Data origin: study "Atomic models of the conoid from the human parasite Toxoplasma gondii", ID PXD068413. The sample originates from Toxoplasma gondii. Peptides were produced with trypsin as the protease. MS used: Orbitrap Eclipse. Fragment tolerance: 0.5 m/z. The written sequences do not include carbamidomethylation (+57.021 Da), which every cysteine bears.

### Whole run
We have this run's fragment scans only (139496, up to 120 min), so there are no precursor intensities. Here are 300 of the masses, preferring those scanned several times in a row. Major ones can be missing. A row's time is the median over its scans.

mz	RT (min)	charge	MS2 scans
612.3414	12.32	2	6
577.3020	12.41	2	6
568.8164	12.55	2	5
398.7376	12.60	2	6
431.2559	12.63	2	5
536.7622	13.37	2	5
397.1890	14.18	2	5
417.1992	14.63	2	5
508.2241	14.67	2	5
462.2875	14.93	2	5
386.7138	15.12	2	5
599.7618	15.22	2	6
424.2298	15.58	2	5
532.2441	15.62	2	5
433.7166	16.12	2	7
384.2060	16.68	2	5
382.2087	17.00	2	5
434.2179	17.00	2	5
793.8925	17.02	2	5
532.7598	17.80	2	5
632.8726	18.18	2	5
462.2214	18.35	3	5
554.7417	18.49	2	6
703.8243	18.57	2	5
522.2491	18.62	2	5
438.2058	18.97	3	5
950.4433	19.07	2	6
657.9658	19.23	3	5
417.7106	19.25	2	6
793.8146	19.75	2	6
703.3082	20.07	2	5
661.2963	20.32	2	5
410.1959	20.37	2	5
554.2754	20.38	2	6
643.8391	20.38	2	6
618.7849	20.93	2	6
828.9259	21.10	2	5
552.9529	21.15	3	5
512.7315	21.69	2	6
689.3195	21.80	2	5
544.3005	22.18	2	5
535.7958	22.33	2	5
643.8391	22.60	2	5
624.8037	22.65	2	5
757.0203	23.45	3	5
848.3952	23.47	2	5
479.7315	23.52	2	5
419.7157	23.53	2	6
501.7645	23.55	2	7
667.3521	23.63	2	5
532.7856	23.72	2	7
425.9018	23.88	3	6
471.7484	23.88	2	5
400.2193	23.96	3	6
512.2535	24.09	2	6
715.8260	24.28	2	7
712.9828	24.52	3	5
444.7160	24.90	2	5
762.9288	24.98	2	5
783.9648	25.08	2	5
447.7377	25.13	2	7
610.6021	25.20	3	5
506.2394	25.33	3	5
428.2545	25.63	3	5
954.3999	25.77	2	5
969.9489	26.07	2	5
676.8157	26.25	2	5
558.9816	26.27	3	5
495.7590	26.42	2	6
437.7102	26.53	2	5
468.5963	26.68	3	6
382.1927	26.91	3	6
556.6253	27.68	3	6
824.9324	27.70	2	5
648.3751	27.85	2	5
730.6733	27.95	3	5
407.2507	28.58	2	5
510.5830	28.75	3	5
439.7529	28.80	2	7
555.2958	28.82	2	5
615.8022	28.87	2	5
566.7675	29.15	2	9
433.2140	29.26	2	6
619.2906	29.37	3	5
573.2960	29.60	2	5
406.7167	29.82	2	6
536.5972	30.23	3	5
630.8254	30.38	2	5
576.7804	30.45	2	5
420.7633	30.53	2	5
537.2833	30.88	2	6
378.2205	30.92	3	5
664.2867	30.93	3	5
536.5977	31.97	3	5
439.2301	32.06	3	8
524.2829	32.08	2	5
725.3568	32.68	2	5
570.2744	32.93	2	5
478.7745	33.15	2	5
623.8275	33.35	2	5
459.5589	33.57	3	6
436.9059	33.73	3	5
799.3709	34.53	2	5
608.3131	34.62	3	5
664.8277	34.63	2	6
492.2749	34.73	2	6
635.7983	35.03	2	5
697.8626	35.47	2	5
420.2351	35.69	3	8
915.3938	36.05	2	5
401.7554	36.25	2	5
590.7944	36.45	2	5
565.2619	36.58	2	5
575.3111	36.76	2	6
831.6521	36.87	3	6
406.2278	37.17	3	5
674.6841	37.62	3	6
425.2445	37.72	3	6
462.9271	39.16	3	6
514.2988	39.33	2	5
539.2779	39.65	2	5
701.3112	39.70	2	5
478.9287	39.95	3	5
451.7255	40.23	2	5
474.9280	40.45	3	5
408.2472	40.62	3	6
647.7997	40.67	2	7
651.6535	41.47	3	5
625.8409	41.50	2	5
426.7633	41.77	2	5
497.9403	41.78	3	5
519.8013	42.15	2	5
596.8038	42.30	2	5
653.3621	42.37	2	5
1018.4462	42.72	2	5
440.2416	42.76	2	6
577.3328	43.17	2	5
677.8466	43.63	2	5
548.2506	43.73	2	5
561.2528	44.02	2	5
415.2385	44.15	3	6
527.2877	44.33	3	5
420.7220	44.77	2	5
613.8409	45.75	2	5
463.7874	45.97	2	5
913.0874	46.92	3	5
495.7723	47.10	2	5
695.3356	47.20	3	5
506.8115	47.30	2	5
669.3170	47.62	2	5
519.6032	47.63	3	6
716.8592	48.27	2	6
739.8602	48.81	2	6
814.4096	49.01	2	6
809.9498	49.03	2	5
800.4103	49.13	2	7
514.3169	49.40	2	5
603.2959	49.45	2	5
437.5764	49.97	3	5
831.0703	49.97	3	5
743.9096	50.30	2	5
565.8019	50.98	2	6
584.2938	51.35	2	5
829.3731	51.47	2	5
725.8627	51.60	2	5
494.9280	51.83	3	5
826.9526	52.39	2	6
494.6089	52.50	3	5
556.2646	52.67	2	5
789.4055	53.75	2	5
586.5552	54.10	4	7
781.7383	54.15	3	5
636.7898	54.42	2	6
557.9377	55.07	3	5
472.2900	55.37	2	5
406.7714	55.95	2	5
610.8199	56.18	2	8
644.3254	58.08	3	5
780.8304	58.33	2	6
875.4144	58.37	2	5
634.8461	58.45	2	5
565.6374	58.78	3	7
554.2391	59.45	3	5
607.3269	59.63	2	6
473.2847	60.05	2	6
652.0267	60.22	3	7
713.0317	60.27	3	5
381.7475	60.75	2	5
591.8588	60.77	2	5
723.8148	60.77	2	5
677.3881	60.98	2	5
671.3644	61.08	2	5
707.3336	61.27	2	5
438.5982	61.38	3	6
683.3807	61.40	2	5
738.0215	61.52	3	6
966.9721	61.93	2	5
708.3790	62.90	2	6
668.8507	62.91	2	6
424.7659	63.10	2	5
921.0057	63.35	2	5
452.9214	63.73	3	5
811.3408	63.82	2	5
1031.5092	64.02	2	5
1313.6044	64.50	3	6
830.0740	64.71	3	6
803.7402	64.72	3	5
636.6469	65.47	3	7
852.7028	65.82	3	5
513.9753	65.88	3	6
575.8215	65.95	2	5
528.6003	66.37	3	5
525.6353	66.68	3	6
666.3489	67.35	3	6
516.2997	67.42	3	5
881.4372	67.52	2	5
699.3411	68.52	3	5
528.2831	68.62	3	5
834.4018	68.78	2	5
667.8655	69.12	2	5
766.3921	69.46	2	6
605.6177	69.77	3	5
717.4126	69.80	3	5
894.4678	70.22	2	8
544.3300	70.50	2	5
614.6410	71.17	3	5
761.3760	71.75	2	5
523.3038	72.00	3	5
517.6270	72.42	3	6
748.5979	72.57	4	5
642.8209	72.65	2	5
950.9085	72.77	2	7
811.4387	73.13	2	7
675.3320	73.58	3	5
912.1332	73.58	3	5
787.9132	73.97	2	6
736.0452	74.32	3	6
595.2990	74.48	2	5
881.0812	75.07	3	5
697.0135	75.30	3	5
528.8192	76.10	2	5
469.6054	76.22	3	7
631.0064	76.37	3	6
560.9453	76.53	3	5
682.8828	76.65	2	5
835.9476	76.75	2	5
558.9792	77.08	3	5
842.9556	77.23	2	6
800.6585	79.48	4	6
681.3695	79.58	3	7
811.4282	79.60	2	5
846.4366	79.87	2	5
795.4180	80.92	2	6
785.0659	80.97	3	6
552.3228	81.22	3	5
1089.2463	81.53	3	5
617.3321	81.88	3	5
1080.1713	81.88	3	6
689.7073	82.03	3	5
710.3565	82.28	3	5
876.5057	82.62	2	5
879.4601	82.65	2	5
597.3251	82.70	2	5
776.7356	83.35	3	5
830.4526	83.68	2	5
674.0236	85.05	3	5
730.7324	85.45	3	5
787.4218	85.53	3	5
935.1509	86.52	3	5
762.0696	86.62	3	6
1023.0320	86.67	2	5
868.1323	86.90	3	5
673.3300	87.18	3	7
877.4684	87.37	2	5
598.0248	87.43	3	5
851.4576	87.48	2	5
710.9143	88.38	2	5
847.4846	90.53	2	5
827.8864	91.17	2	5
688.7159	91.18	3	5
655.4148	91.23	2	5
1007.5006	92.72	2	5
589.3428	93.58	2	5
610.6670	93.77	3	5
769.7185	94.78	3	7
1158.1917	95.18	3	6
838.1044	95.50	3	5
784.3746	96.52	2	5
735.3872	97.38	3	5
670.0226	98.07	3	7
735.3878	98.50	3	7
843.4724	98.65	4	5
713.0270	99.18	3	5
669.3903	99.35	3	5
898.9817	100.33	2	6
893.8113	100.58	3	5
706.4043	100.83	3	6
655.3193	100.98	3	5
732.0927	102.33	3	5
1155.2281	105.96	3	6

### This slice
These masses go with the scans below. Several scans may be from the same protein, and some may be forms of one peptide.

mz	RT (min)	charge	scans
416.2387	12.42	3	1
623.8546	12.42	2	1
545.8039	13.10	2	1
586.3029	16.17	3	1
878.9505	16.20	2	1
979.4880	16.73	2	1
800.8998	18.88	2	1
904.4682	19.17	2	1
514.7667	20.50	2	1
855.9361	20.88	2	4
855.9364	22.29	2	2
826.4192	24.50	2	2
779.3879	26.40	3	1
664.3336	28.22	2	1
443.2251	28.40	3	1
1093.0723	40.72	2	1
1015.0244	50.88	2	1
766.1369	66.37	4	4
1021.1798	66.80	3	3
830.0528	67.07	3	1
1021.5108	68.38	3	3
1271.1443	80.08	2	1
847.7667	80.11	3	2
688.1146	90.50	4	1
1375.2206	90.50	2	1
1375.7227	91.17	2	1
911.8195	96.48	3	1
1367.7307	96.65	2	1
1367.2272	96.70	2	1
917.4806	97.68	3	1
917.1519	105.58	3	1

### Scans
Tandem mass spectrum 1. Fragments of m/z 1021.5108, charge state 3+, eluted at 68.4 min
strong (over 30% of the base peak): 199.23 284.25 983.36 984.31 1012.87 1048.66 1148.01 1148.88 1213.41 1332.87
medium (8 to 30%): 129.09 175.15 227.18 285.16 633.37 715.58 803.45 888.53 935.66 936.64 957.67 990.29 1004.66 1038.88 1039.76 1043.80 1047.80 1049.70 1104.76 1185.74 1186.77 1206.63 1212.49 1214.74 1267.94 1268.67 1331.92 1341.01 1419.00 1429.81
Leading candidate: LIGVQQESLEPESEEHAHLYQLQ[+0.9840]EVR (prob. 0.40) or LIGVQQESLEPESEEHAHLYQ[+0.9840]LQEVR (prob. 0.30) or something else (prob. 0.30)
The site of the modification is ambiguous.
Protein: Uncharacterized protein (TGRH88_050710, A0A7J6JX58), if the peptide is right
Peaks accounted for (top candidate): y1 +R 175.15, y7 936.64, y9 +HL 1186.77, y16^2 983.36, y17^2 +E 1047.80, y18^2 +L 1104.76, y19^2 +S 1148.01, y20^2 +E 1212.49, y22^2 +QQ 1341.01, y24^2 +GV 1419.00, b2 +LI 227.18, b3 +G 284.25, a2 199.23

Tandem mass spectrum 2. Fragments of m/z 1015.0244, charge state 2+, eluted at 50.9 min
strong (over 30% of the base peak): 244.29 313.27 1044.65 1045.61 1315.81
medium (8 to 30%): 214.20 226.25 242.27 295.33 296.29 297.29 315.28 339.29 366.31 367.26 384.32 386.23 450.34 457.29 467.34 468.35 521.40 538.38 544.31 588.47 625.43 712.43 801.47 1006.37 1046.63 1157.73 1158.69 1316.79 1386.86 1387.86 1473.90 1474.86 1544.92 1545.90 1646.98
Leading candidate: QLAATASAGTLPCQASSVAPK (prob. 0.99)
Protein: Uncharacterized protein (TGRH88_050710, A0A7J6JX58)
Peaks accounted for: y2 +PK 244.29, y3 +A 315.28, y6 +SSV 588.47, y10 1044.65, y11 +L 1157.73, y13 +GT 1315.81, y14 +A 1386.86, y15 +S 1473.90, y16 +A 1544.92, b2 +QL 242.27, b3 +A 313.27, b4 +A 384.32, y2-H2O 226.25, b3-H2O 295.33, b3-NH3 296.29, b4-H2O 366.31, b5-H2O 467.34, b5-NH3 468.35, b6-H2O 538.38, b7-H2O 625.43, a2 214.20, precursor-H2O^2 1006.37, y10 M+1 1045.61, y11 M+1 1158.69, y13 M+1 1316.79, y14 M+1 1387.86, y15 M+1 1474.86, y16 M+1 1545.90

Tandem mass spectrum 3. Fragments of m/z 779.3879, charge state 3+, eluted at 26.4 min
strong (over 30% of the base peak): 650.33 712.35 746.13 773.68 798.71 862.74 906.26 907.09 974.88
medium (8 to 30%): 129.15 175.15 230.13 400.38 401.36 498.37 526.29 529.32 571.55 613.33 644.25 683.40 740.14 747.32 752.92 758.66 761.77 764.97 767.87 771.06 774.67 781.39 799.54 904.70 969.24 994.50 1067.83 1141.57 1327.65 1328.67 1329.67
Leading candidate: TTGEHSKPVEELVERDEPQR (prob. 0.99)
Protein: Uncharacterized protein (TGRH88_050710, A0A7J6JX58)
Peaks accounted for: y1 +R 175.15, y3 +PQ 400.38, y4 +E 529.32, y5 +D 644.25, y9 1141.57, y9^2 571.55, y13^2 798.71, y14^2 +K 862.74, y15^2 +S 906.26, y16^2 +H 974.88, y16^3 650.33, y18^2 +GE 1067.83, y18^3 712.35, y19^3 +T 746.13, b5 526.29, b6 +S 613.33, b16^2 904.70, b17^2 +E 969.24, precursor-H2O^3 773.68

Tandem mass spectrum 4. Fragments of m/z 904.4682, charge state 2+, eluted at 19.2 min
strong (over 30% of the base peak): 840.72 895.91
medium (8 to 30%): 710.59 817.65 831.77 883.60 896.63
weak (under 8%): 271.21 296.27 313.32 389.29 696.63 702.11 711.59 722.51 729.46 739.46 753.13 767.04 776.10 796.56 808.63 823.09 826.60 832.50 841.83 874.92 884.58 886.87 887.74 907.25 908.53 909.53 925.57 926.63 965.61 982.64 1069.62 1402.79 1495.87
Leading candidate: RRPLSEGEGPPGGELEK (prob. 0.99)
Protein: Uncharacterized protein (TGRH88_050710, A0A7J6JX58)
Peaks accounted for: y3 +LEK 389.29, y7 729.46, y9 +GP 883.60, y11 +GE 1069.62, y15 1495.87, b2 +RR 313.32, b7 796.56, b8 +E 925.57, b9 +G 982.64, b14^2 710.59, b15^2 +L 767.04, b16^2 +E 831.77, y8-H2O 808.63, y16-H2O^2 817.65, b2-NH3 296.27, b6-NH3 722.51, b8-NH3 908.53, b9-NH3 965.61, b14-NH3 1402.79, precursor-H2O^2 895.91, y9 M+1 884.58, b8-NH3 M+1 909.53, b8 M+1 926.63

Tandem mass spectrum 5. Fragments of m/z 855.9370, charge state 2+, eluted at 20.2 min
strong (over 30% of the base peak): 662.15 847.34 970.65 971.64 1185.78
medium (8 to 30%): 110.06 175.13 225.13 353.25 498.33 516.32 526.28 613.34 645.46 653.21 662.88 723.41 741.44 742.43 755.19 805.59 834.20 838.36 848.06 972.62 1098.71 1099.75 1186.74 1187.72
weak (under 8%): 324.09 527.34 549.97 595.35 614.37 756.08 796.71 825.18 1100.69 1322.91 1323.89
Against scan 3, the neutral mass is about 625.28 Da lighter. Recurring here: scan 3's b5 and b6. Moved by the same mass, divided by the ion's charge: that scan's y9 to 516.32 (y4 here), y14^2 to 549.97 (y9^2 here), y16^2 to 662.15 (y11^2 here), y18^2 to 755.19 (y13^2 here).
Leading candidate: TTGEHSKPVEELVER (prob. 0.99)
Protein: Uncharacterized protein (TGRH88_050710, A0A7J6JX58)
Peaks accounted for: y4 516.32, y5 +E 645.46, y8 +PVE 970.65, y9 +K 1098.71, y9^2 549.97, y10 +S 1185.78, y11 +H 1322.91, y11^2 662.15, y13^2 +GE 755.19, y14^2 +T 805.59, b5 526.28, b6 +S 613.34, b7 +K 741.44, b8 +P 838.36, y11-H2O^2 653.21, y14-H2O^2 796.71, b6-H2O 595.35, b7-H2O 723.41, y1 or a2 175.13, a5 or y4-H2O 498.33, precursor-H2O^2 847.34, imm H 110.06, b5 M+1 527.34, b6 M+1 614.37, b7 M+1 742.43, y8 M+1 971.64, y9 M+1 1099.75, y10 M+1 1186.74

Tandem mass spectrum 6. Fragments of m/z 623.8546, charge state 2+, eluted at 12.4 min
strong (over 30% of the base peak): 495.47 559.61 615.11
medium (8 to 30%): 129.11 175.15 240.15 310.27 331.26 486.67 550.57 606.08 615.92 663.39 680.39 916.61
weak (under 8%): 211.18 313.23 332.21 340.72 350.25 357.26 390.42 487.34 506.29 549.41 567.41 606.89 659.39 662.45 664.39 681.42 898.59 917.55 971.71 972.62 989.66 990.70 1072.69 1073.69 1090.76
Leading candidate: EKPLVPHDRR (prob. 0.99)
Protein: Uncharacterized protein (TGRH88_050710, A0A7J6JX58)
Peaks accounted for: y1 +R 175.15, y2 +R 331.26, y5 +PHD 680.39, y5^2 340.72, y6^2 +V 390.42, y8 +PL 989.66, y8^2 495.47, y9^2 +K 559.61, b5 567.41, b8 +PHD 916.61, b9 +R 1072.69, y2-H2O 313.23, y5-H2O 662.45, y5-NH3 663.39, y8-H2O 971.71, y8-NH3 972.62, y9-H2O^2 550.57, b2-H2O 240.15, b5-H2O 549.41, b8-H2O 898.59, precursor-H2O^2 615.11, y5 M+1 681.42, b8 M+1 917.55, y8 M+1 990.70, b9 M+1 1073.69

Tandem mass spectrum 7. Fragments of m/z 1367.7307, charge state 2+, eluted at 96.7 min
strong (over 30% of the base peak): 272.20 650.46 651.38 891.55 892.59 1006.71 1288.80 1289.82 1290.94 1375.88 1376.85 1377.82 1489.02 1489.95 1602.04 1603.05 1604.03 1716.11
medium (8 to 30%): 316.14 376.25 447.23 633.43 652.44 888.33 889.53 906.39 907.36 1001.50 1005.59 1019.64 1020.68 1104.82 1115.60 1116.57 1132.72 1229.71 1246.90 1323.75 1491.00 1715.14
Leading candidate: MPFASSGGGNLLLLSPSVNPGSPPAIPR at M+1 (prob. 0.90)
Protein: Uncharacterized protein (TGRH88_050710, A0A7J6JX58)
Peaks accounted for: y2 +PR 272.20, y6 650.46, y9 +PGS 891.55, y10 +N 1005.59, y11 +V 1104.82, y13 +PS 1288.80, y14 +S 1375.88, y15 +L 1489.02, y16 +L 1602.04, y17 +L 1715.14, b3 +MPF 376.25, b4 +A 447.23, b10 906.39, b11 +L 1019.64, b12 +L 1132.72, y6-NH3 633.43, b10-H2O 888.33, b10-NH3 889.53, b11-H2O 1001.50, b12-NH3 1115.60, y6 M+1 651.38, y15 M+1 1489.95

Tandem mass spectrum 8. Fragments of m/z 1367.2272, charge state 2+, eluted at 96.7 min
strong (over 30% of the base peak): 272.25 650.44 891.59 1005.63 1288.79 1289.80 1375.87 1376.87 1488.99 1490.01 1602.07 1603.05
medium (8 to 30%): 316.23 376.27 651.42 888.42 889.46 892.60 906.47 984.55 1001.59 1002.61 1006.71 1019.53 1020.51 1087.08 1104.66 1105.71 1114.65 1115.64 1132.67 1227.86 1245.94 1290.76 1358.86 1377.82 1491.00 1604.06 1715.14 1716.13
Leading candidate: MPFASSGGGNLLLLSPSVNPGSPPAIPR (prob. 0.90)
Protein: Uncharacterized protein (TGRH88_050710, A0A7J6JX58)
Peaks accounted for: y2 +PR 272.25, y6 650.44, y9 +PGS 891.59, y10 +N 1005.63, y13 +PSV 1288.79, y14 +S 1375.87, y15 +L 1488.99, y16 +L 1602.07, y17 +L 1715.14, b3 +MPF 376.27, b10 906.47, b11 +L 1019.53, b12 +L 1132.67, b10-H2O 888.42, b11-H2O 1001.59, b12-H2O 1114.65, b12-NH3 1115.64, b13-H2O 1227.86, y11 or a12 1104.66, y6 M+1 651.42, y9 M+1 892.60, y10 M+1 1006.71, b11 M+1 1020.51, y13 M+1 1289.80, y14 M+1 1376.87, y15 M+1 1490.01, y16 M+1 1603.05, y17 M+1 1716.13

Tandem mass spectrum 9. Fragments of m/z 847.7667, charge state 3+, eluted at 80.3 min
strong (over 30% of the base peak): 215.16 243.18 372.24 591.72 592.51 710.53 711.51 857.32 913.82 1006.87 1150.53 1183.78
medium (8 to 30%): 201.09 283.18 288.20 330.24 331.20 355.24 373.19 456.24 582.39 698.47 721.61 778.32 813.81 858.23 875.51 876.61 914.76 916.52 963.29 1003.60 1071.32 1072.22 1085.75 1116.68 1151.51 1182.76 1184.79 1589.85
Leading candidate: LESAESVISALSYTGHADPPQALGK (prob. 0.90)
Protein: Uncharacterized protein (TGRH88_050710, A0A7J6JX58)
Peaks accounted for: y7 710.53, y14^2 721.61, y15^2 +L 778.32, y16^2 +A 813.81, y17^2 +S 857.32, y18^2 +I 913.82, y19^2 +V 963.29, y20^2 +S 1006.87, y21^2 +E 1071.32, y23^2 +SA 1150.53, b2 +LE 243.18, b3 +S 330.24, b7-H2O 698.47, a2 215.16, b9 or b18^2 916.52, y7 M+1 711.51

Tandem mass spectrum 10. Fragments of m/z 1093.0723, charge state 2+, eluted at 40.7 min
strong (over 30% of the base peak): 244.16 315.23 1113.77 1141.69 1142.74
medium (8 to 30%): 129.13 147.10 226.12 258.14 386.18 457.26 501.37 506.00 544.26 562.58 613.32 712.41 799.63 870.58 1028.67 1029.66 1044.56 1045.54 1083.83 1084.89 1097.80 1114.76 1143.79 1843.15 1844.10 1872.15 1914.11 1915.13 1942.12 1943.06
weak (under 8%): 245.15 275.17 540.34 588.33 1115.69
Relative to scan 2, this peptide measures about 156.10 Da heavier. Shared peaks include that scan's y2, y3, y6 and y10. Moved by the same mass: scan 2's b4 to 540.34 (b5 here).
Leading candidate: RQLAATASAGTLPCQASSVAPK (prob. 0.99)
Protein: Uncharacterized protein (TGRH88_050710, A0A7J6JX58)
Peaks accounted for: y1 +K 147.10, y2 +P 244.16, y3 +A 315.23, y5 +SV 501.37, y6 +S 588.33, y10 1044.56, b5 540.34, b7 +TA 712.41, b8 +S 799.63, b9 +A 870.58, b11 +GT 1028.67, b12 +L 1141.69, b20 1942.12, y2-H2O 226.12, b11-H2O^2 506.00, a6 613.32, a12 1113.77, a20 1914.11, a1 or y1-H2O 129.13, precursor-H2O^2 1083.83, b11 M+1 1029.66, y10 M+1 1045.54, b12 M+1 1142.74, b20 M+1 1943.06

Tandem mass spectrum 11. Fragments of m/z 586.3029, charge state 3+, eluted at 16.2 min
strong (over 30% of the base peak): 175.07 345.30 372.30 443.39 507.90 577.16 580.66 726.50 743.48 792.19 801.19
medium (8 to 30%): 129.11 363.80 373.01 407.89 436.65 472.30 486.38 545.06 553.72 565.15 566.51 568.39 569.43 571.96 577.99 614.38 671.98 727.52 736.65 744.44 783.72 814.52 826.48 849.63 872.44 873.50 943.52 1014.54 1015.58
Leading candidate: REEAQEEAAPTLTRR (prob. 0.99)
Protein: Uncharacterized protein (TGRH88_050710, A0A7J6JX58)
Peaks accounted for: y1 +R 175.07, y7 814.52, y7^2 407.89, y8^2 +A 443.39, y12^2 671.98, y13^2 +E 736.65, y14^2 +E 801.19, b4 486.38, b5 +Q 614.38, b7 +EE 872.44, b7^2 436.65, b8 +A 943.52, b8^2 472.30, b14^2 792.19, a1 129.11, b6^2 or y6^2 372.30, y9^2 or b9^2 507.90, y6-NH3 or b6-NH3 726.50, y6 or b6 743.48, b9 or y9 1014.54, precursor-H2O^3 580.66, b7 M+1 873.50

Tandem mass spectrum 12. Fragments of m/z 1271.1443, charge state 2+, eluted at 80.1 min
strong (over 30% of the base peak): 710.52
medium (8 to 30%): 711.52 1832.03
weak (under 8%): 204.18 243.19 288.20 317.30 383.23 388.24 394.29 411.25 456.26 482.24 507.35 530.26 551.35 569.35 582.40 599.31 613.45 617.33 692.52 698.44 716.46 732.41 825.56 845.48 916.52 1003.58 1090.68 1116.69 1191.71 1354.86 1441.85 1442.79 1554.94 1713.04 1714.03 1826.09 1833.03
Leading candidate: LESAESVISALSYTGHADPPQALGK (prob. 0.99)
Protein: Uncharacterized protein (TGRH88_050710, A0A7J6JX58)
Peaks accounted for: y2 +GK 204.18, y3 +L 317.30, y4 +A 388.24, y6 +PQ 613.45, y7 +P 710.52, y8 +D 825.56, y11 +GHA 1090.68, y12 +T 1191.71, y13 +Y 1354.86, y14 +S 1441.85, y15 +L 1554.94, y17 +SA 1713.04, y18 +I 1826.09, b2 +LE 243.19, b5 +SAE 530.26, b6 +S 617.33, b7 +V 716.46, b9 +IS 916.52, b18 1832.03, y7-H2O 692.52, b4-H2O 383.23, b6-H2O 599.31, b7-H2O 698.44, y7 M+1 711.52, y14 M+1 1442.79, y17 M+1 1714.03, b18 M+1 1833.03

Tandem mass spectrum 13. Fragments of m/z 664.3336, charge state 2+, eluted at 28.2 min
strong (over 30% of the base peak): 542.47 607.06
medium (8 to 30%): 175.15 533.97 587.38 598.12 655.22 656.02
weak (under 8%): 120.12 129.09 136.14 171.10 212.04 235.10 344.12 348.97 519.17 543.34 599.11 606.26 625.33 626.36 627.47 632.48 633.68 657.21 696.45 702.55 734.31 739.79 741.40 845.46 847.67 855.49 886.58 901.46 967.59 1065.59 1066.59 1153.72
Leading candidate: DEPQRDLLGER (prob. 0.99)
Protein: Uncharacterized protein (TGRH88_050710, A0A7J6JX58)
Peaks accounted for: y1 +R 175.15, y5 587.38, y6 +D 702.55, y9^2 +PQR 542.47, y10^2 +E 607.06, b5 626.36, b6 +D 741.40, b8 +LL 967.59, b10 +GE 1153.72, y3-NH3 344.12, y9-H2O 1065.59, y9-NH3 1066.59, y10-H2O^2 598.12, precursor-H2O^2 655.22

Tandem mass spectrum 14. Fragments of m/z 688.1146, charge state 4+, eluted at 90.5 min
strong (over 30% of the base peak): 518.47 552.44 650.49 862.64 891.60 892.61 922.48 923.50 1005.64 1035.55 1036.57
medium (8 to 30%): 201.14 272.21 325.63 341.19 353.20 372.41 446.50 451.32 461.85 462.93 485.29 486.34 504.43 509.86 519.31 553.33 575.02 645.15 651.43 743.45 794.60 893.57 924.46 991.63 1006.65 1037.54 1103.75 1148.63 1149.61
Against scan 8, the neutral mass is about 15.99 Da heavier. Recurring here: scan 8's y2, y6, y9 and y10. Shifted by that mass: scan 8's b10 to 922.48, b11 to 1035.55, b12 to 1148.63.
Leading candidate: M[+15.9949]PFASSGGGNLLLLSPSVNPGSPPAIPR (prob. 0.90)
Protein: Uncharacterized protein (TGRH88_050710, A0A7J6JX58)
Peaks accounted for: y2 +PR 272.21, y6 650.49, y8 +GS 794.60, y9 +P 891.60, y9^2 446.50, y10 +N 1005.64, y13^2 +PSV 645.15, b10 922.48, b10^2 461.85, b11 +L 1035.55, b11^2 518.47, b12 +L 1148.63, b12^2 575.02, y6 M+1 651.43, y9 M+1 892.61, b10 M+1 923.50, y10 M+1 1006.65, b11 M+1 1036.57, b12 M+1 1149.61

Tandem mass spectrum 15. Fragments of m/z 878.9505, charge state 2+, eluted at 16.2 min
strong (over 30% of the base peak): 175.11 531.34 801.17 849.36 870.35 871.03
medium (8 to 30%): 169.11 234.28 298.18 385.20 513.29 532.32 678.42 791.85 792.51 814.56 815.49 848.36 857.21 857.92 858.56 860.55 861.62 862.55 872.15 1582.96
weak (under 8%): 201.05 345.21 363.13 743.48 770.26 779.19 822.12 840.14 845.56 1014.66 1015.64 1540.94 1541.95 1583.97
Same neutral mass as scan 11, in a different charge state and at about the same time. Recurring here: that scan's y1, y7 and y14^2.
Leading candidate: REEAQEEAAPTLTRR (prob. 0.90)
Protein: Uncharacterized protein (TGRH88_050710, A0A7J6JX58)
Peaks accounted for: y1 +R 175.11, y7 814.56, y14^2 801.17, b14 1582.96, b14^2 or y14-H2O^2 791.85, precursor-H2O^2 870.35, b14 M+1 1583.97

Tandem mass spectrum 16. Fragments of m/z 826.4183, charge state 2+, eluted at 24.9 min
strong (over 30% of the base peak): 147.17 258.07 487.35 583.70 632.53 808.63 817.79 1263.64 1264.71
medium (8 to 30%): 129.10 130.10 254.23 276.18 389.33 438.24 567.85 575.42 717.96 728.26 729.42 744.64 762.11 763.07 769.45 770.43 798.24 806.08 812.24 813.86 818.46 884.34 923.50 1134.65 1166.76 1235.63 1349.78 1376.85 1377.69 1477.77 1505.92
Relative to scan 4, this peptide measures about 156.10 Da lighter. Shared peaks include that scan's y3 and y7. Moved by the same mass: scan 4's b8 to 769.45 (b7 here).
Leading candidate: RPLSEGEGPPGGELEK (prob. 0.99)
Protein: Uncharacterized protein (TGRH88_050710, A0A7J6JX58)
Peaks accounted for: y1 +K 147.17, y2 +E 276.18, y3 +L 389.33, y5 +GE 575.42, y7 +PG 729.42, b2 +RP 254.23, b7 769.45, b9 +GP 923.50, b12 +PGG 1134.65, b12^2 567.85, b13 +E 1263.64, b14 +L 1376.85, b15 +E 1505.92, a1 or y1-H2O 129.10, y6 or b13^2 632.53, y15-H2O or a15 1477.77, precursor-H2O^2 817.79, b13 M+1 1264.71, b14 M+1 1377.69

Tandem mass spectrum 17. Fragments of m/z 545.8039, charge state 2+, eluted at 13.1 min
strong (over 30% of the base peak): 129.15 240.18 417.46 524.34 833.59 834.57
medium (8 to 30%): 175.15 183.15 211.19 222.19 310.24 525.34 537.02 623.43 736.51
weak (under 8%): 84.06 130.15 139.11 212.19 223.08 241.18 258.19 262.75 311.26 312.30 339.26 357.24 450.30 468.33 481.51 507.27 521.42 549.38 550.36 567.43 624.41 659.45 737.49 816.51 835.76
Compared with scan 6, the neutral mass is about 156.10 Da lighter. The peaks in common include that scan's b5 and y1. Shifted by that mass, divided by the ion's charge: scan 6's y5 to 524.34 (y4 here), y8 to 833.59 (y7 here), y8^2 to 417.46 (y7^2 here), y9^2 to 481.51 (y8^2 here).
Leading candidate: EKPLVPHDR (prob. 0.99)
Protein: Uncharacterized protein (TGRH88_050710, A0A7J6JX58)
Peaks accounted for: y1 +R 175.15, y4 +PHD 524.34, y5 +V 623.43, y6 +L 736.51, y7 +P 833.59, y7^2 417.46, y8^2 +K 481.51, b2 +EK 258.19, b4 +PL 468.33, b5 +V 567.43, y4-NH3 507.27, y7-NH3 816.51, b2-H2O 240.18, b4-H2O 450.30, b5-H2O 549.38, precursor-H2O^2 537.02, y4 M+1 525.34, y5 M+1 624.41, y6 M+1 737.49, y7 M+1 834.57

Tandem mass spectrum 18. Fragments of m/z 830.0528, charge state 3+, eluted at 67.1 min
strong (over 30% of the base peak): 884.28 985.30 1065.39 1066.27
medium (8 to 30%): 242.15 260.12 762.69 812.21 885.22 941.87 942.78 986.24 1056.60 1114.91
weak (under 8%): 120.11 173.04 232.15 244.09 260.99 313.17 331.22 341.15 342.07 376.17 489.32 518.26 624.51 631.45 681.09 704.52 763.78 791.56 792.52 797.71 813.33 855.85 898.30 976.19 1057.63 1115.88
Leading candidate: DGSVCSDGSVYLSANLVESESRR at M+1 (prob. 0.80) or DGSVCSDGSVYLSAN[+0.9840]LVESESRR (prob. 0.15)
The extra dalton could be deamidation or an isotope peak.
Protein: Uncharacterized protein (TGRH88_050710, A0A7J6JX58)
Peaks accounted for (top candidate): y2 +RR 331.22, y11^2 624.51, y12^2 +L 681.09, y13^2 +Y 762.69, y14^2 +V 812.21, y16^2 +GS 884.28, y17^2 +D 941.87, y18^2 +S 985.30, y19^2 +C 1065.39, y20^2 +V 1114.91, y22^3 +GS 791.56, b2 +DG 173.04, b3 +S 260.12, y2-H2O 313.17, b3-H2O 242.15, b4-H2O 341.15, a3 232.15

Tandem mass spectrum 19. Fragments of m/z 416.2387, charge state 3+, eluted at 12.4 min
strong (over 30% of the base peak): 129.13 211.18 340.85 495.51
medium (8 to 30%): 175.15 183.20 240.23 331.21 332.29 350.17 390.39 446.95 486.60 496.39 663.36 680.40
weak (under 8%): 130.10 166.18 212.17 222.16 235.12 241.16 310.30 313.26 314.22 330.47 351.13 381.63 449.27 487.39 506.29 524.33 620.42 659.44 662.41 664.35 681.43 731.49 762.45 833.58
The same neutral mass as scan 6, in a different charge state and at about the same time. The peaks in common include scan 6's y1, y2, y5, y5^2, y6^2 and y8^2.
Leading candidate: EKPLVPHDRR (prob. 0.99)
Protein: Uncharacterized protein (TGRH88_050710, A0A7J6JX58)
Peaks accounted for: y1 +R 175.15, y2 +R 331.21, y2^2 166.18, y5 +PHD 680.40, y5^2 340.85, y6^2 +V 390.39, y7^2 +L 446.95, y8^2 +P 495.51, y2-H2O 313.26, y2-NH3 314.22, y5-NH3 663.36, y6-NH3 762.45, b2-H2O 240.23, y8-H2O^2 or y8-NH3^2 486.60, y5 M+1 681.43

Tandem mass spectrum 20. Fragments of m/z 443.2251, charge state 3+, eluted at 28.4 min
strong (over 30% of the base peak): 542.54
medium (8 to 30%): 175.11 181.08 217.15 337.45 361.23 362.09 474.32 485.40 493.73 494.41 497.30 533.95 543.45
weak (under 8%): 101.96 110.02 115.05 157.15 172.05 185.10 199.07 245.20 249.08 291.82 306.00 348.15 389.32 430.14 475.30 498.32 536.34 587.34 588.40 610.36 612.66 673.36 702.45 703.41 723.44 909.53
The same neutral mass as scan 13, in a different charge state and at about the same time. Shared peaks include that scan's y1, y5, y6 and y9^2.
Leading candidate: DEPQRDLLGER (prob. 0.99)
Protein: Uncharacterized protein (TGRH88_050710, A0A7J6JX58)
Peaks accounted for: y1 +R 175.11, y3 +GE 361.23, y3^2 181.08, y4 +L 474.32, y5 +L 587.34, y6 +D 702.45, y8^2 +QR 493.73, y9^2 +P 542.54, b2 +DE 245.20, y1-H2O 157.15, b6-H2O 723.44, a2 217.15, y9^3 or b6-H2O^2 362.09

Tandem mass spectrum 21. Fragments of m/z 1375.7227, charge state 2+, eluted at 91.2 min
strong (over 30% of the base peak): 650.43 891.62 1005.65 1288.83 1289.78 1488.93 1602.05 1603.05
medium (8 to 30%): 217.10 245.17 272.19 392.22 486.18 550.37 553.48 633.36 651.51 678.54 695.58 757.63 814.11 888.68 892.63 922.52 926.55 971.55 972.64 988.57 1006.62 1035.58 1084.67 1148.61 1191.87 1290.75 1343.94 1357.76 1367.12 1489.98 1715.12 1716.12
Leading candidate: M[+15.9949]PFASSGGGNLLLLSPSVNPGSPPAIPR at M+1 (prob. 0.99)
Protein: Uncharacterized protein (TGRH88_050710, A0A7J6JX58)
Peaks accounted for: y2 +PR 272.19, y5 +PAI 553.48, y6 +P 650.43, y9 +PGS 891.62, y10 +N 1005.65, y12 +SV 1191.87, y13 +P 1288.83, y15 +LS 1488.93, y16 +L 1602.05, y17 +L 1715.12, y19^2 +NL 971.55, b2 +M[+15.9949]P 245.17, b3 +F 392.22, b5 +AS 550.37, b10 922.52, b11 +L 1035.58, b12 +L 1148.61, y10-NH3 988.57, b14-NH3 1357.76, a2 217.10, precursor-NH3^2 1367.12, y6 M+1 651.51, y9 M+1 892.63, y10 M+1 1006.62, y13 M+1 1289.78, y15 M+1 1489.98, y16 M+1 1603.05, y17 M+1 1716.12

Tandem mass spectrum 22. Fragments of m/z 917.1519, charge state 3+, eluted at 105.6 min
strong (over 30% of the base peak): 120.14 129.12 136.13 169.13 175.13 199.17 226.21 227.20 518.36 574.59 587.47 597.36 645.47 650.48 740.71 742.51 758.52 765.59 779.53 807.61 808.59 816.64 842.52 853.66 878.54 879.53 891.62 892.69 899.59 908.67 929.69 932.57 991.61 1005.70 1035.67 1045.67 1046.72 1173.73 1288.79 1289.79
Same neutral mass as scan 14, in a different charge state, but 15 min later. Recurring here: that scan's b11, y6, y9 and y10.
Leading candidate: M[+15.9949]PFASSGGGNLLLLSPSVNPGSPPAIPR (prob. 0.90)
Protein: Uncharacterized protein (TGRH88_050710, A0A7J6JX58)
Peaks accounted for: y1 +R 175.13, y6 650.48, y9 +PGS 891.62, y10 +N 1005.70, y13 +PSV 1288.79, b11 1035.67, imm F 120.14, y13 M+1 1289.79

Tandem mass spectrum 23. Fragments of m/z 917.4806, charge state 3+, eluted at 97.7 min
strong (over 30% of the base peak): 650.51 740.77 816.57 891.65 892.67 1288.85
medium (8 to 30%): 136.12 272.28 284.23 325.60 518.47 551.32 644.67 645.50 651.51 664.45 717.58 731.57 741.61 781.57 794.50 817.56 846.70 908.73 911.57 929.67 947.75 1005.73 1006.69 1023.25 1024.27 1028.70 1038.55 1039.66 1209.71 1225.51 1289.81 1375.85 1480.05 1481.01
Leading candidate: M[+15.9949]PFASSGGGNLLLLSPSVNPGSPPAIPR at M+1 (prob. 0.40) or M[+15.9949]PFASSGGGN[+0.9840]LLLLSPSVNPGSPPAIPR (prob. 0.20) or M[+15.9949]PFASSGGGNLLLLSPSVN[+0.9840]PGSPPAIPR (prob. 0.10) or something else (prob. 0.30)
Protein: Uncharacterized protein (TGRH88_050710, A0A7J6JX58), if the peptide is right
Peaks accounted for (top candidate): y2 +PR 272.28, y6 650.51, y8 +GS 794.50, y9 +P 891.65, y10 +N 1005.73, y13 +PSV 1288.85, y14 +S 1375.85, y21^2 1028.70, b11^2 518.47, b15^2 731.57, precursor-H2O^3 911.57, y6 M+1 651.51, y9 M+1 892.67, y10 M+1 1006.69, y13 M+1 1289.81

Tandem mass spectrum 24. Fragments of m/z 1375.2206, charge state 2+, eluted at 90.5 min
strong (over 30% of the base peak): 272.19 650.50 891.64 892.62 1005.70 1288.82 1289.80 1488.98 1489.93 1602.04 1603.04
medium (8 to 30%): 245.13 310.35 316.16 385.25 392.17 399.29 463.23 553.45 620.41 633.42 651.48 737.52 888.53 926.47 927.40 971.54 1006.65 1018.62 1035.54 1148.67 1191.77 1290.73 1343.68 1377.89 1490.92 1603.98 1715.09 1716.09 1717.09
The same neutral mass as scan 14, at another charge and at about the same time. Recurring here: that scan's b11, b12, y2, y6, y9 and y10.
Leading candidate: M[+15.9949]PFASSGGGNLLLLSPSVNPGSPPAIPR (prob. 0.99)
Protein: Uncharacterized protein (TGRH88_050710, A0A7J6JX58)
Peaks accounted for: y2 +PR 272.19, y3 +I 385.25, y5 +PA 553.45, y6 +P 650.50, y7 +S 737.52, y9 +PG 891.64, y10 +N 1005.70, y12 +SV 1191.77, y13 +P 1288.82, y15 +LS 1488.98, y16 +L 1602.04, y17 +L 1715.09, y19^2 +NL 971.54, b2 +M[+15.9949]P 245.13, b3 +F 392.17, b4 +A 463.23, b11 1035.54, b12 +L 1148.67, y6-NH3 633.42, b11-NH3 1018.62, y6 M+1 651.48, y9 M+1 892.62, y10 M+1 1006.65, y13 M+1 1289.80, y15 M+1 1489.93, y16 M+1 1603.04, y17 M+1 1716.09

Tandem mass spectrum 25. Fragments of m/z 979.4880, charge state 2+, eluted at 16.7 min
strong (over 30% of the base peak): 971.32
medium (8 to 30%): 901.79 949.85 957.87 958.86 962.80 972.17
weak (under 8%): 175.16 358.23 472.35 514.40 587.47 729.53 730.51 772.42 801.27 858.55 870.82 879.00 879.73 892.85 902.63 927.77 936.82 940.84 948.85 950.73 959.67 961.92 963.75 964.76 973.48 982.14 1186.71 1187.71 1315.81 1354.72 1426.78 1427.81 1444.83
Leading candidate: SNRREEAQEEAAPTLTR (prob. 0.99)
Protein: Uncharacterized protein (TGRH88_050710, A0A7J6JX58)
Peaks accounted for: y1 +R 175.16, y5 587.47, y7 +AA 729.53, y8 +E 858.55, y11 +AQE 1186.71, y12 +E 1315.81, y13 +E 1444.83, y14^2 +R 801.27, b3 +SNR 358.23, b4 +R 514.40, b6 +EE 772.42, y4-H2O 472.35, y13-H2O 1426.78, b12-NH3 1354.72, y7 M+1 730.51, y11 M+1 1187.71

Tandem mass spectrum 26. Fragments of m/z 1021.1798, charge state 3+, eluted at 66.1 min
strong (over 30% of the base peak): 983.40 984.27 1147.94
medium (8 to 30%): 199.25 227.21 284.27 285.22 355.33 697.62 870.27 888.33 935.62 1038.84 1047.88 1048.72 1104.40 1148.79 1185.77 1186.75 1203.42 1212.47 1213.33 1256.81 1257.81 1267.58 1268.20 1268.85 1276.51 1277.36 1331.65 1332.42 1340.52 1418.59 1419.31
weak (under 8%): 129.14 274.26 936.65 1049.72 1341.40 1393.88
Leading candidate: LIGVQQESLEPESEEHAHLYQLQEVR (prob. 0.99)
Protein: Uncharacterized protein (TGRH88_050710, A0A7J6JX58)
Peaks accounted for: y2 +VR 274.26, y7 935.62, y8 +L 1048.72, y9 +H 1185.77, y10 +A 1256.81, y11 +H 1393.88, y14^2 +SEE 870.27, y16^2 +PE 983.40, y17^2 +E 1047.88, y18^2 +L 1104.40, y19^2 +S 1147.94, y20^2 +E 1212.47, y21^2 +Q 1276.51, y22^2 +Q 1340.52, y24^2 +GV 1418.59, b2 +LI 227.21, b3 +G 284.27, y17-H2O^2 1038.84, y20-H2O^2 1203.42, a2 199.25, a4 355.33, y7 M+1 936.65, y8 M+1 1049.72, y9 M+1 1186.75, y10 M+1 1257.81

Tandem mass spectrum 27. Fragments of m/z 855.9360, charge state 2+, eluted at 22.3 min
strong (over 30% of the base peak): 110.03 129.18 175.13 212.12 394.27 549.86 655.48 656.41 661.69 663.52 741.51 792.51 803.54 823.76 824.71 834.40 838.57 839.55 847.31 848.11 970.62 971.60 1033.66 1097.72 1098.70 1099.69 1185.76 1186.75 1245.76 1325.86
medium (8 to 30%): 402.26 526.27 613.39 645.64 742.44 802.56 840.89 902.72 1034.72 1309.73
Same precursor as scan 5, but 2 min later. The peaks in common include that scan's b6, b7, b8, y5, y8, y9, y9^2 and y10.
Leading candidate: TTGEHSKPVEELVER (prob. 0.99)
Protein: Uncharacterized protein (TGRH88_050710, A0A7J6JX58)
Peaks accounted for: y5 645.64, y8 +PVE 970.62, y9 +K 1098.70, y9^2 549.86, y10 +S 1185.76, b5 526.27, b6 +S 613.39, b7 +K 741.51, b8 +P 838.57, y1 or a2 175.13, precursor-H2O^2 847.31, imm H 110.03, y8 M+1 971.60, y9 M+1 1099.69

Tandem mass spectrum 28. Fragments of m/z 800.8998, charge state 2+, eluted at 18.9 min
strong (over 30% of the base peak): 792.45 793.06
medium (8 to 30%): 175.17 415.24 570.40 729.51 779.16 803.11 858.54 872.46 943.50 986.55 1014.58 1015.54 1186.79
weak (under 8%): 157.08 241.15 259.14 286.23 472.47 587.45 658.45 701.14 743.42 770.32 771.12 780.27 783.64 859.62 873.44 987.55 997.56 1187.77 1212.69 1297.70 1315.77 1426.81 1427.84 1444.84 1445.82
Relative to scan 11, the neutral mass is about 156.10 Da lighter. The peaks in common include scan 11's b7, b8 and y1. Shifted by that mass: that scan's y7 to 658.45 (y6 here).
Leading candidate: REEAQEEAAPTLTR (prob. 0.99)
Protein: Uncharacterized protein (TGRH88_050710, A0A7J6JX58)
Peaks accounted for: y1 +R 175.17, y5 587.45, y6 +A 658.45, y7 +A 729.51, y8 +E 858.54, y11 +AQE 1186.79, y12 +E 1315.77, y13 +E 1444.84, b2 +RE 286.23, b3 +E 415.24, b6 +AQE 743.42, b7 +E 872.46, b8 +A 943.50, b9 +A 1014.58, b11 +PT 1212.69, y2-NH3 259.14, y5-NH3 570.40, b9-NH3 997.56, a9 986.55, y8 M+1 859.62, b7 M+1 873.44, b9 M+1 1015.54, y11 M+1 1187.77, y13 M+1 1445.82

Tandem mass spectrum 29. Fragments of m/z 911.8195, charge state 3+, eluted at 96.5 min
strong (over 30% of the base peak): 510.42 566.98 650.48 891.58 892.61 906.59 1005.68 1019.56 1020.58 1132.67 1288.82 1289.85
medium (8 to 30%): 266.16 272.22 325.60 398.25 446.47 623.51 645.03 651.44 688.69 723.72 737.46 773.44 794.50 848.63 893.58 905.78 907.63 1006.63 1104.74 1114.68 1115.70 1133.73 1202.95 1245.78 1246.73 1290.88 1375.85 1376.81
Same neutral mass as scan 8, in a different charge state and at about the same time. Recurring here: scan 8's b11, b12, y2, y6, y9, y10, y13 and y14.
Leading candidate: MPFASSGGGNLLLLSPSVNPGSPPAIPR (prob. 0.90)
Protein: Uncharacterized protein (TGRH88_050710, A0A7J6JX58)
Peaks accounted for: y2 +PR 272.22, y6 650.48, y7 +S 737.46, y8 +G 794.50, y9 +P 891.58, y9^2 446.47, y10 +N 1005.68, y11 +V 1104.74, y13 +PS 1288.82, y13^2 645.03, y14 +S 1375.85, y14^2 688.69, b11 1019.56, b11^2 510.42, b12 +L 1132.67, b12^2 566.98, b13 +L 1245.78, b13^2 623.51, b15^2 +LS 723.72, b12-H2O 1114.68, b12-NH3 1115.70, y6 M+1 651.44, y9 M+1 892.61, y10 M+1 1006.63, b11 M+1 1020.58, b12 M+1 1133.73, b13 M+1 1246.73, y13 M+1 1289.85, y14 M+1 1376.81

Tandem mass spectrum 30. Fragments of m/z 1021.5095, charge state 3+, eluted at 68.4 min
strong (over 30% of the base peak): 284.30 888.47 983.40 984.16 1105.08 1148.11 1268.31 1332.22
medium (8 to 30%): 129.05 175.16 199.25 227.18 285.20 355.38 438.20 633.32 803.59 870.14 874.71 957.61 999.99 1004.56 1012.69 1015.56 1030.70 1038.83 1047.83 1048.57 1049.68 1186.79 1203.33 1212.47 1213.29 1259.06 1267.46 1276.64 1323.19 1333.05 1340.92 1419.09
Leading candidate: LIGVQQESLEPESEEHAHLYQLQ[+0.9840]EVR (prob. 0.45) or LIGVQQESLEPESEEHAHLYQ[+0.9840]LQEVR (prob. 0.35) or something else (prob. 0.20)
The site of the modification is ambiguous.
Protein: Uncharacterized protein (TGRH88_050710, A0A7J6JX58), if the peptide is right
Peaks accounted for (top candidate): y1 +R 175.16, y9 1186.79, y16^2 983.40, y17^2 +E 1047.83, y19^2 +SL 1148.11, y20^2 +E 1212.47, y21^2 +Q 1276.64, y22^2 +Q 1340.92, y24^2 +GV 1419.09, b2 +LI 227.18, b3 +G 284.30, a2 199.25, a4 355.38, precursor-H2O^3 1015.56

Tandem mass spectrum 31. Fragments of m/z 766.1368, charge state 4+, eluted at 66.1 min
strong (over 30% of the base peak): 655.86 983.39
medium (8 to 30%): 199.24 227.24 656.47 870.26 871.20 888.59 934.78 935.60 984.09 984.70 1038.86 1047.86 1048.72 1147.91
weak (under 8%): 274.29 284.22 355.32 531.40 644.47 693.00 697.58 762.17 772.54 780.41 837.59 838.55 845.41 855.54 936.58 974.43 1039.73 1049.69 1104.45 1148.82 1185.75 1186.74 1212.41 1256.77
Same neutral mass as scan 26, in a different charge state and at about the same time. The peaks in common include that scan's y7, y9, y10, y14^2, y16^2, y17^2, y19^2 and y20^2.
Leading candidate: LIGVQQESLEPESEEHAHLYQLQEVR (prob. 0.99)
Protein: Uncharacterized protein (TGRH88_050710, A0A7J6JX58)
Peaks accounted for: y2 +VR 274.29, y4 +QE 531.40, y5 +L 644.47, y6 +Q 772.54, y7 +Y 935.60, y9 +HL 1185.75, y10 +A 1256.77, y14^2 870.26, y15^2 +E 934.78, y16^2 +P 983.39, y16^3 655.86, y17^2 +E 1047.86, y19^2 +SL 1147.91, y20^2 +E 1212.41, b2 +LI 227.24, b3 +G 284.22, b8 855.54, y17-H2O^2 1038.86, b8-H2O 837.59, a2 199.24, a4 355.32, y7 M+1 936.58, y9 M+1 1186.74

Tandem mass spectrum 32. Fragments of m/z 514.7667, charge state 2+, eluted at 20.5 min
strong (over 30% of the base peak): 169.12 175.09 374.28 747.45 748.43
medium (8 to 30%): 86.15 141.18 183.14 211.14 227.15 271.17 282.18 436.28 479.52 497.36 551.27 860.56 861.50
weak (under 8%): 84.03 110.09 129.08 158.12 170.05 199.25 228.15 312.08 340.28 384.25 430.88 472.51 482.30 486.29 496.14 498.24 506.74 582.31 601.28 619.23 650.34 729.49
Leading candidate: APLPVDSSDK (prob. 0.99)
Protein: Uncharacterized protein (TGRH88_050710, A0A7J6JX58)
Peaks accounted for: y4 436.28, y5 +D 551.27, y6 +V 650.34, y7 +P 747.45, y7^2 374.28, y8 +L 860.56, y8^2 430.88, y9^2 +P 479.52, b2 +AP 169.12, b3 +L 282.18, y1-H2O 129.08, y7-H2O 729.49, a2 141.18, imm L/I 86.15, y7 M+1 748.43, y8 M+1 861.50

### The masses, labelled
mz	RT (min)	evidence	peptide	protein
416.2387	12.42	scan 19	EKPLVPHDRR	Uncharacterized protein (A0A7J6JX58)
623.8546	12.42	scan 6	EKPLVPHDRR	Uncharacterized protein (A0A7J6JX58)
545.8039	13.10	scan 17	EKPLVPHDR	Uncharacterized protein (A0A7J6JX58)
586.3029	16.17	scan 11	REEAQEEAAPTLTRR	Uncharacterized protein (A0A7J6JX58)
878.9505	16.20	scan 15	REEAQEEAAPTLTRR	Uncharacterized protein (A0A7J6JX58)
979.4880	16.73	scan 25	SNRREEAQEEAAPTLTR	Uncharacterized protein (A0A7J6JX58)
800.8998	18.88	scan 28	REEAQEEAAPTLTR	Uncharacterized protein (A0A7J6JX58)
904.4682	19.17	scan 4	RRPLSEGEGPPGGELEK	Uncharacterized protein (A0A7J6JX58)
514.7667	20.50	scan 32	APLPVDSSDK	Uncharacterized protein (A0A7J6JX58)
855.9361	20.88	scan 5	TTGEHSKPVEELVER	Uncharacterized protein (A0A7J6JX58)
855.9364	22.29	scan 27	TTGEHSKPVEELVER	Uncharacterized protein (A0A7J6JX58)
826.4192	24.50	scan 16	RPLSEGEGPPGGELEK	Uncharacterized protein (A0A7J6JX58)
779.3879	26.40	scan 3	TTGEHSKPVEELVERDEPQR	Uncharacterized protein (A0A7J6JX58)
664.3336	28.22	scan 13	DEPQRDLLGER	Uncharacterized protein (A0A7J6JX58)
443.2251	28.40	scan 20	DEPQRDLLGER	Uncharacterized protein (A0A7J6JX58)
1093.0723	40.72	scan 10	RQLAATASAGTLPCQASSVAPK	Uncharacterized protein (A0A7J6JX58)
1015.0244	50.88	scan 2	QLAATASAGTLPCQASSVAPK	Uncharacterized protein (A0A7J6JX58)
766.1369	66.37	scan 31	LIGVQQESLEPESEEHAHLYQLQEVR	Uncharacterized protein (A0A7J6JX58)
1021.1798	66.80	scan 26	LIGVQQESLEPESEEHAHLYQLQEVR	Uncharacterized protein (A0A7J6JX58)
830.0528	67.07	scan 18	DGSVCSDGSVYLSANLVESESRR at M+1 (uncertain)	Uncharacterized protein (A0A7J6JX58)
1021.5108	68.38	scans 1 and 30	LIGVQQESLEPESEEHAHLYQLQ[+0.9840]EVR (only a guess)	Uncharacterized protein (A0A7J6JX58), if the peptide is right
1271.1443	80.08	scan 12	LESAESVISALSYTGHADPPQALGK	Uncharacterized protein (A0A7J6JX58)
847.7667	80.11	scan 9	LESAESVISALSYTGHADPPQALGK	Uncharacterized protein (A0A7J6JX58)
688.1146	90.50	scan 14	M[+15.9949]PFASSGGGNLLLLSPSVNPGSPPAIPR	Uncharacterized protein (A0A7J6JX58)
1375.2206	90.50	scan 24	M[+15.9949]PFASSGGGNLLLLSPSVNPGSPPAIPR	Uncharacterized protein (A0A7J6JX58)
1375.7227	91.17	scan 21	M[+15.9949]PFASSGGGNLLLLSPSVNPGSPPAIPR at M+1	Uncharacterized protein (A0A7J6JX58)
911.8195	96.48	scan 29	MPFASSGGGNLLLLSPSVNPGSPPAIPR	Uncharacterized protein (A0A7J6JX58)
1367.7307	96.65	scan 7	MPFASSGGGNLLLLSPSVNPGSPPAIPR at M+1	Uncharacterized protein (A0A7J6JX58)
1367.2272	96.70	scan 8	MPFASSGGGNLLLLSPSVNPGSPPAIPR	Uncharacterized protein (A0A7J6JX58)
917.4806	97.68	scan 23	M[+15.9949]PFASSGGGNLLLLSPSVNPGSPPAIPR at M+1 (only a guess)	Uncharacterized protein (A0A7J6JX58), if the peptide is right
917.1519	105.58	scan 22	M[+15.9949]PFASSGGGNLLLLSPSVNPGSPPAIPR	Uncharacterized protein (A0A7J6JX58)

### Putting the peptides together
- Scans 2, 3, 4, 5, 6, 7, 8, 9, 10, 11, 12, 13, 14, 15, 16, 17, 18, 19, 20, 21, 22, 24, 25, 26, 27, 28, 29, 31 and 32: 17 peptides of Uncharacterized protein (TGRH88_050710, A0A7J6JX58). These scans cover residues 3866-3918, 3932-3941, 3955-3990, 4004-4042, 4057-4099 and 4150-4172 of its 4497 residues. Scans 1, 23 and 30 may belong here too.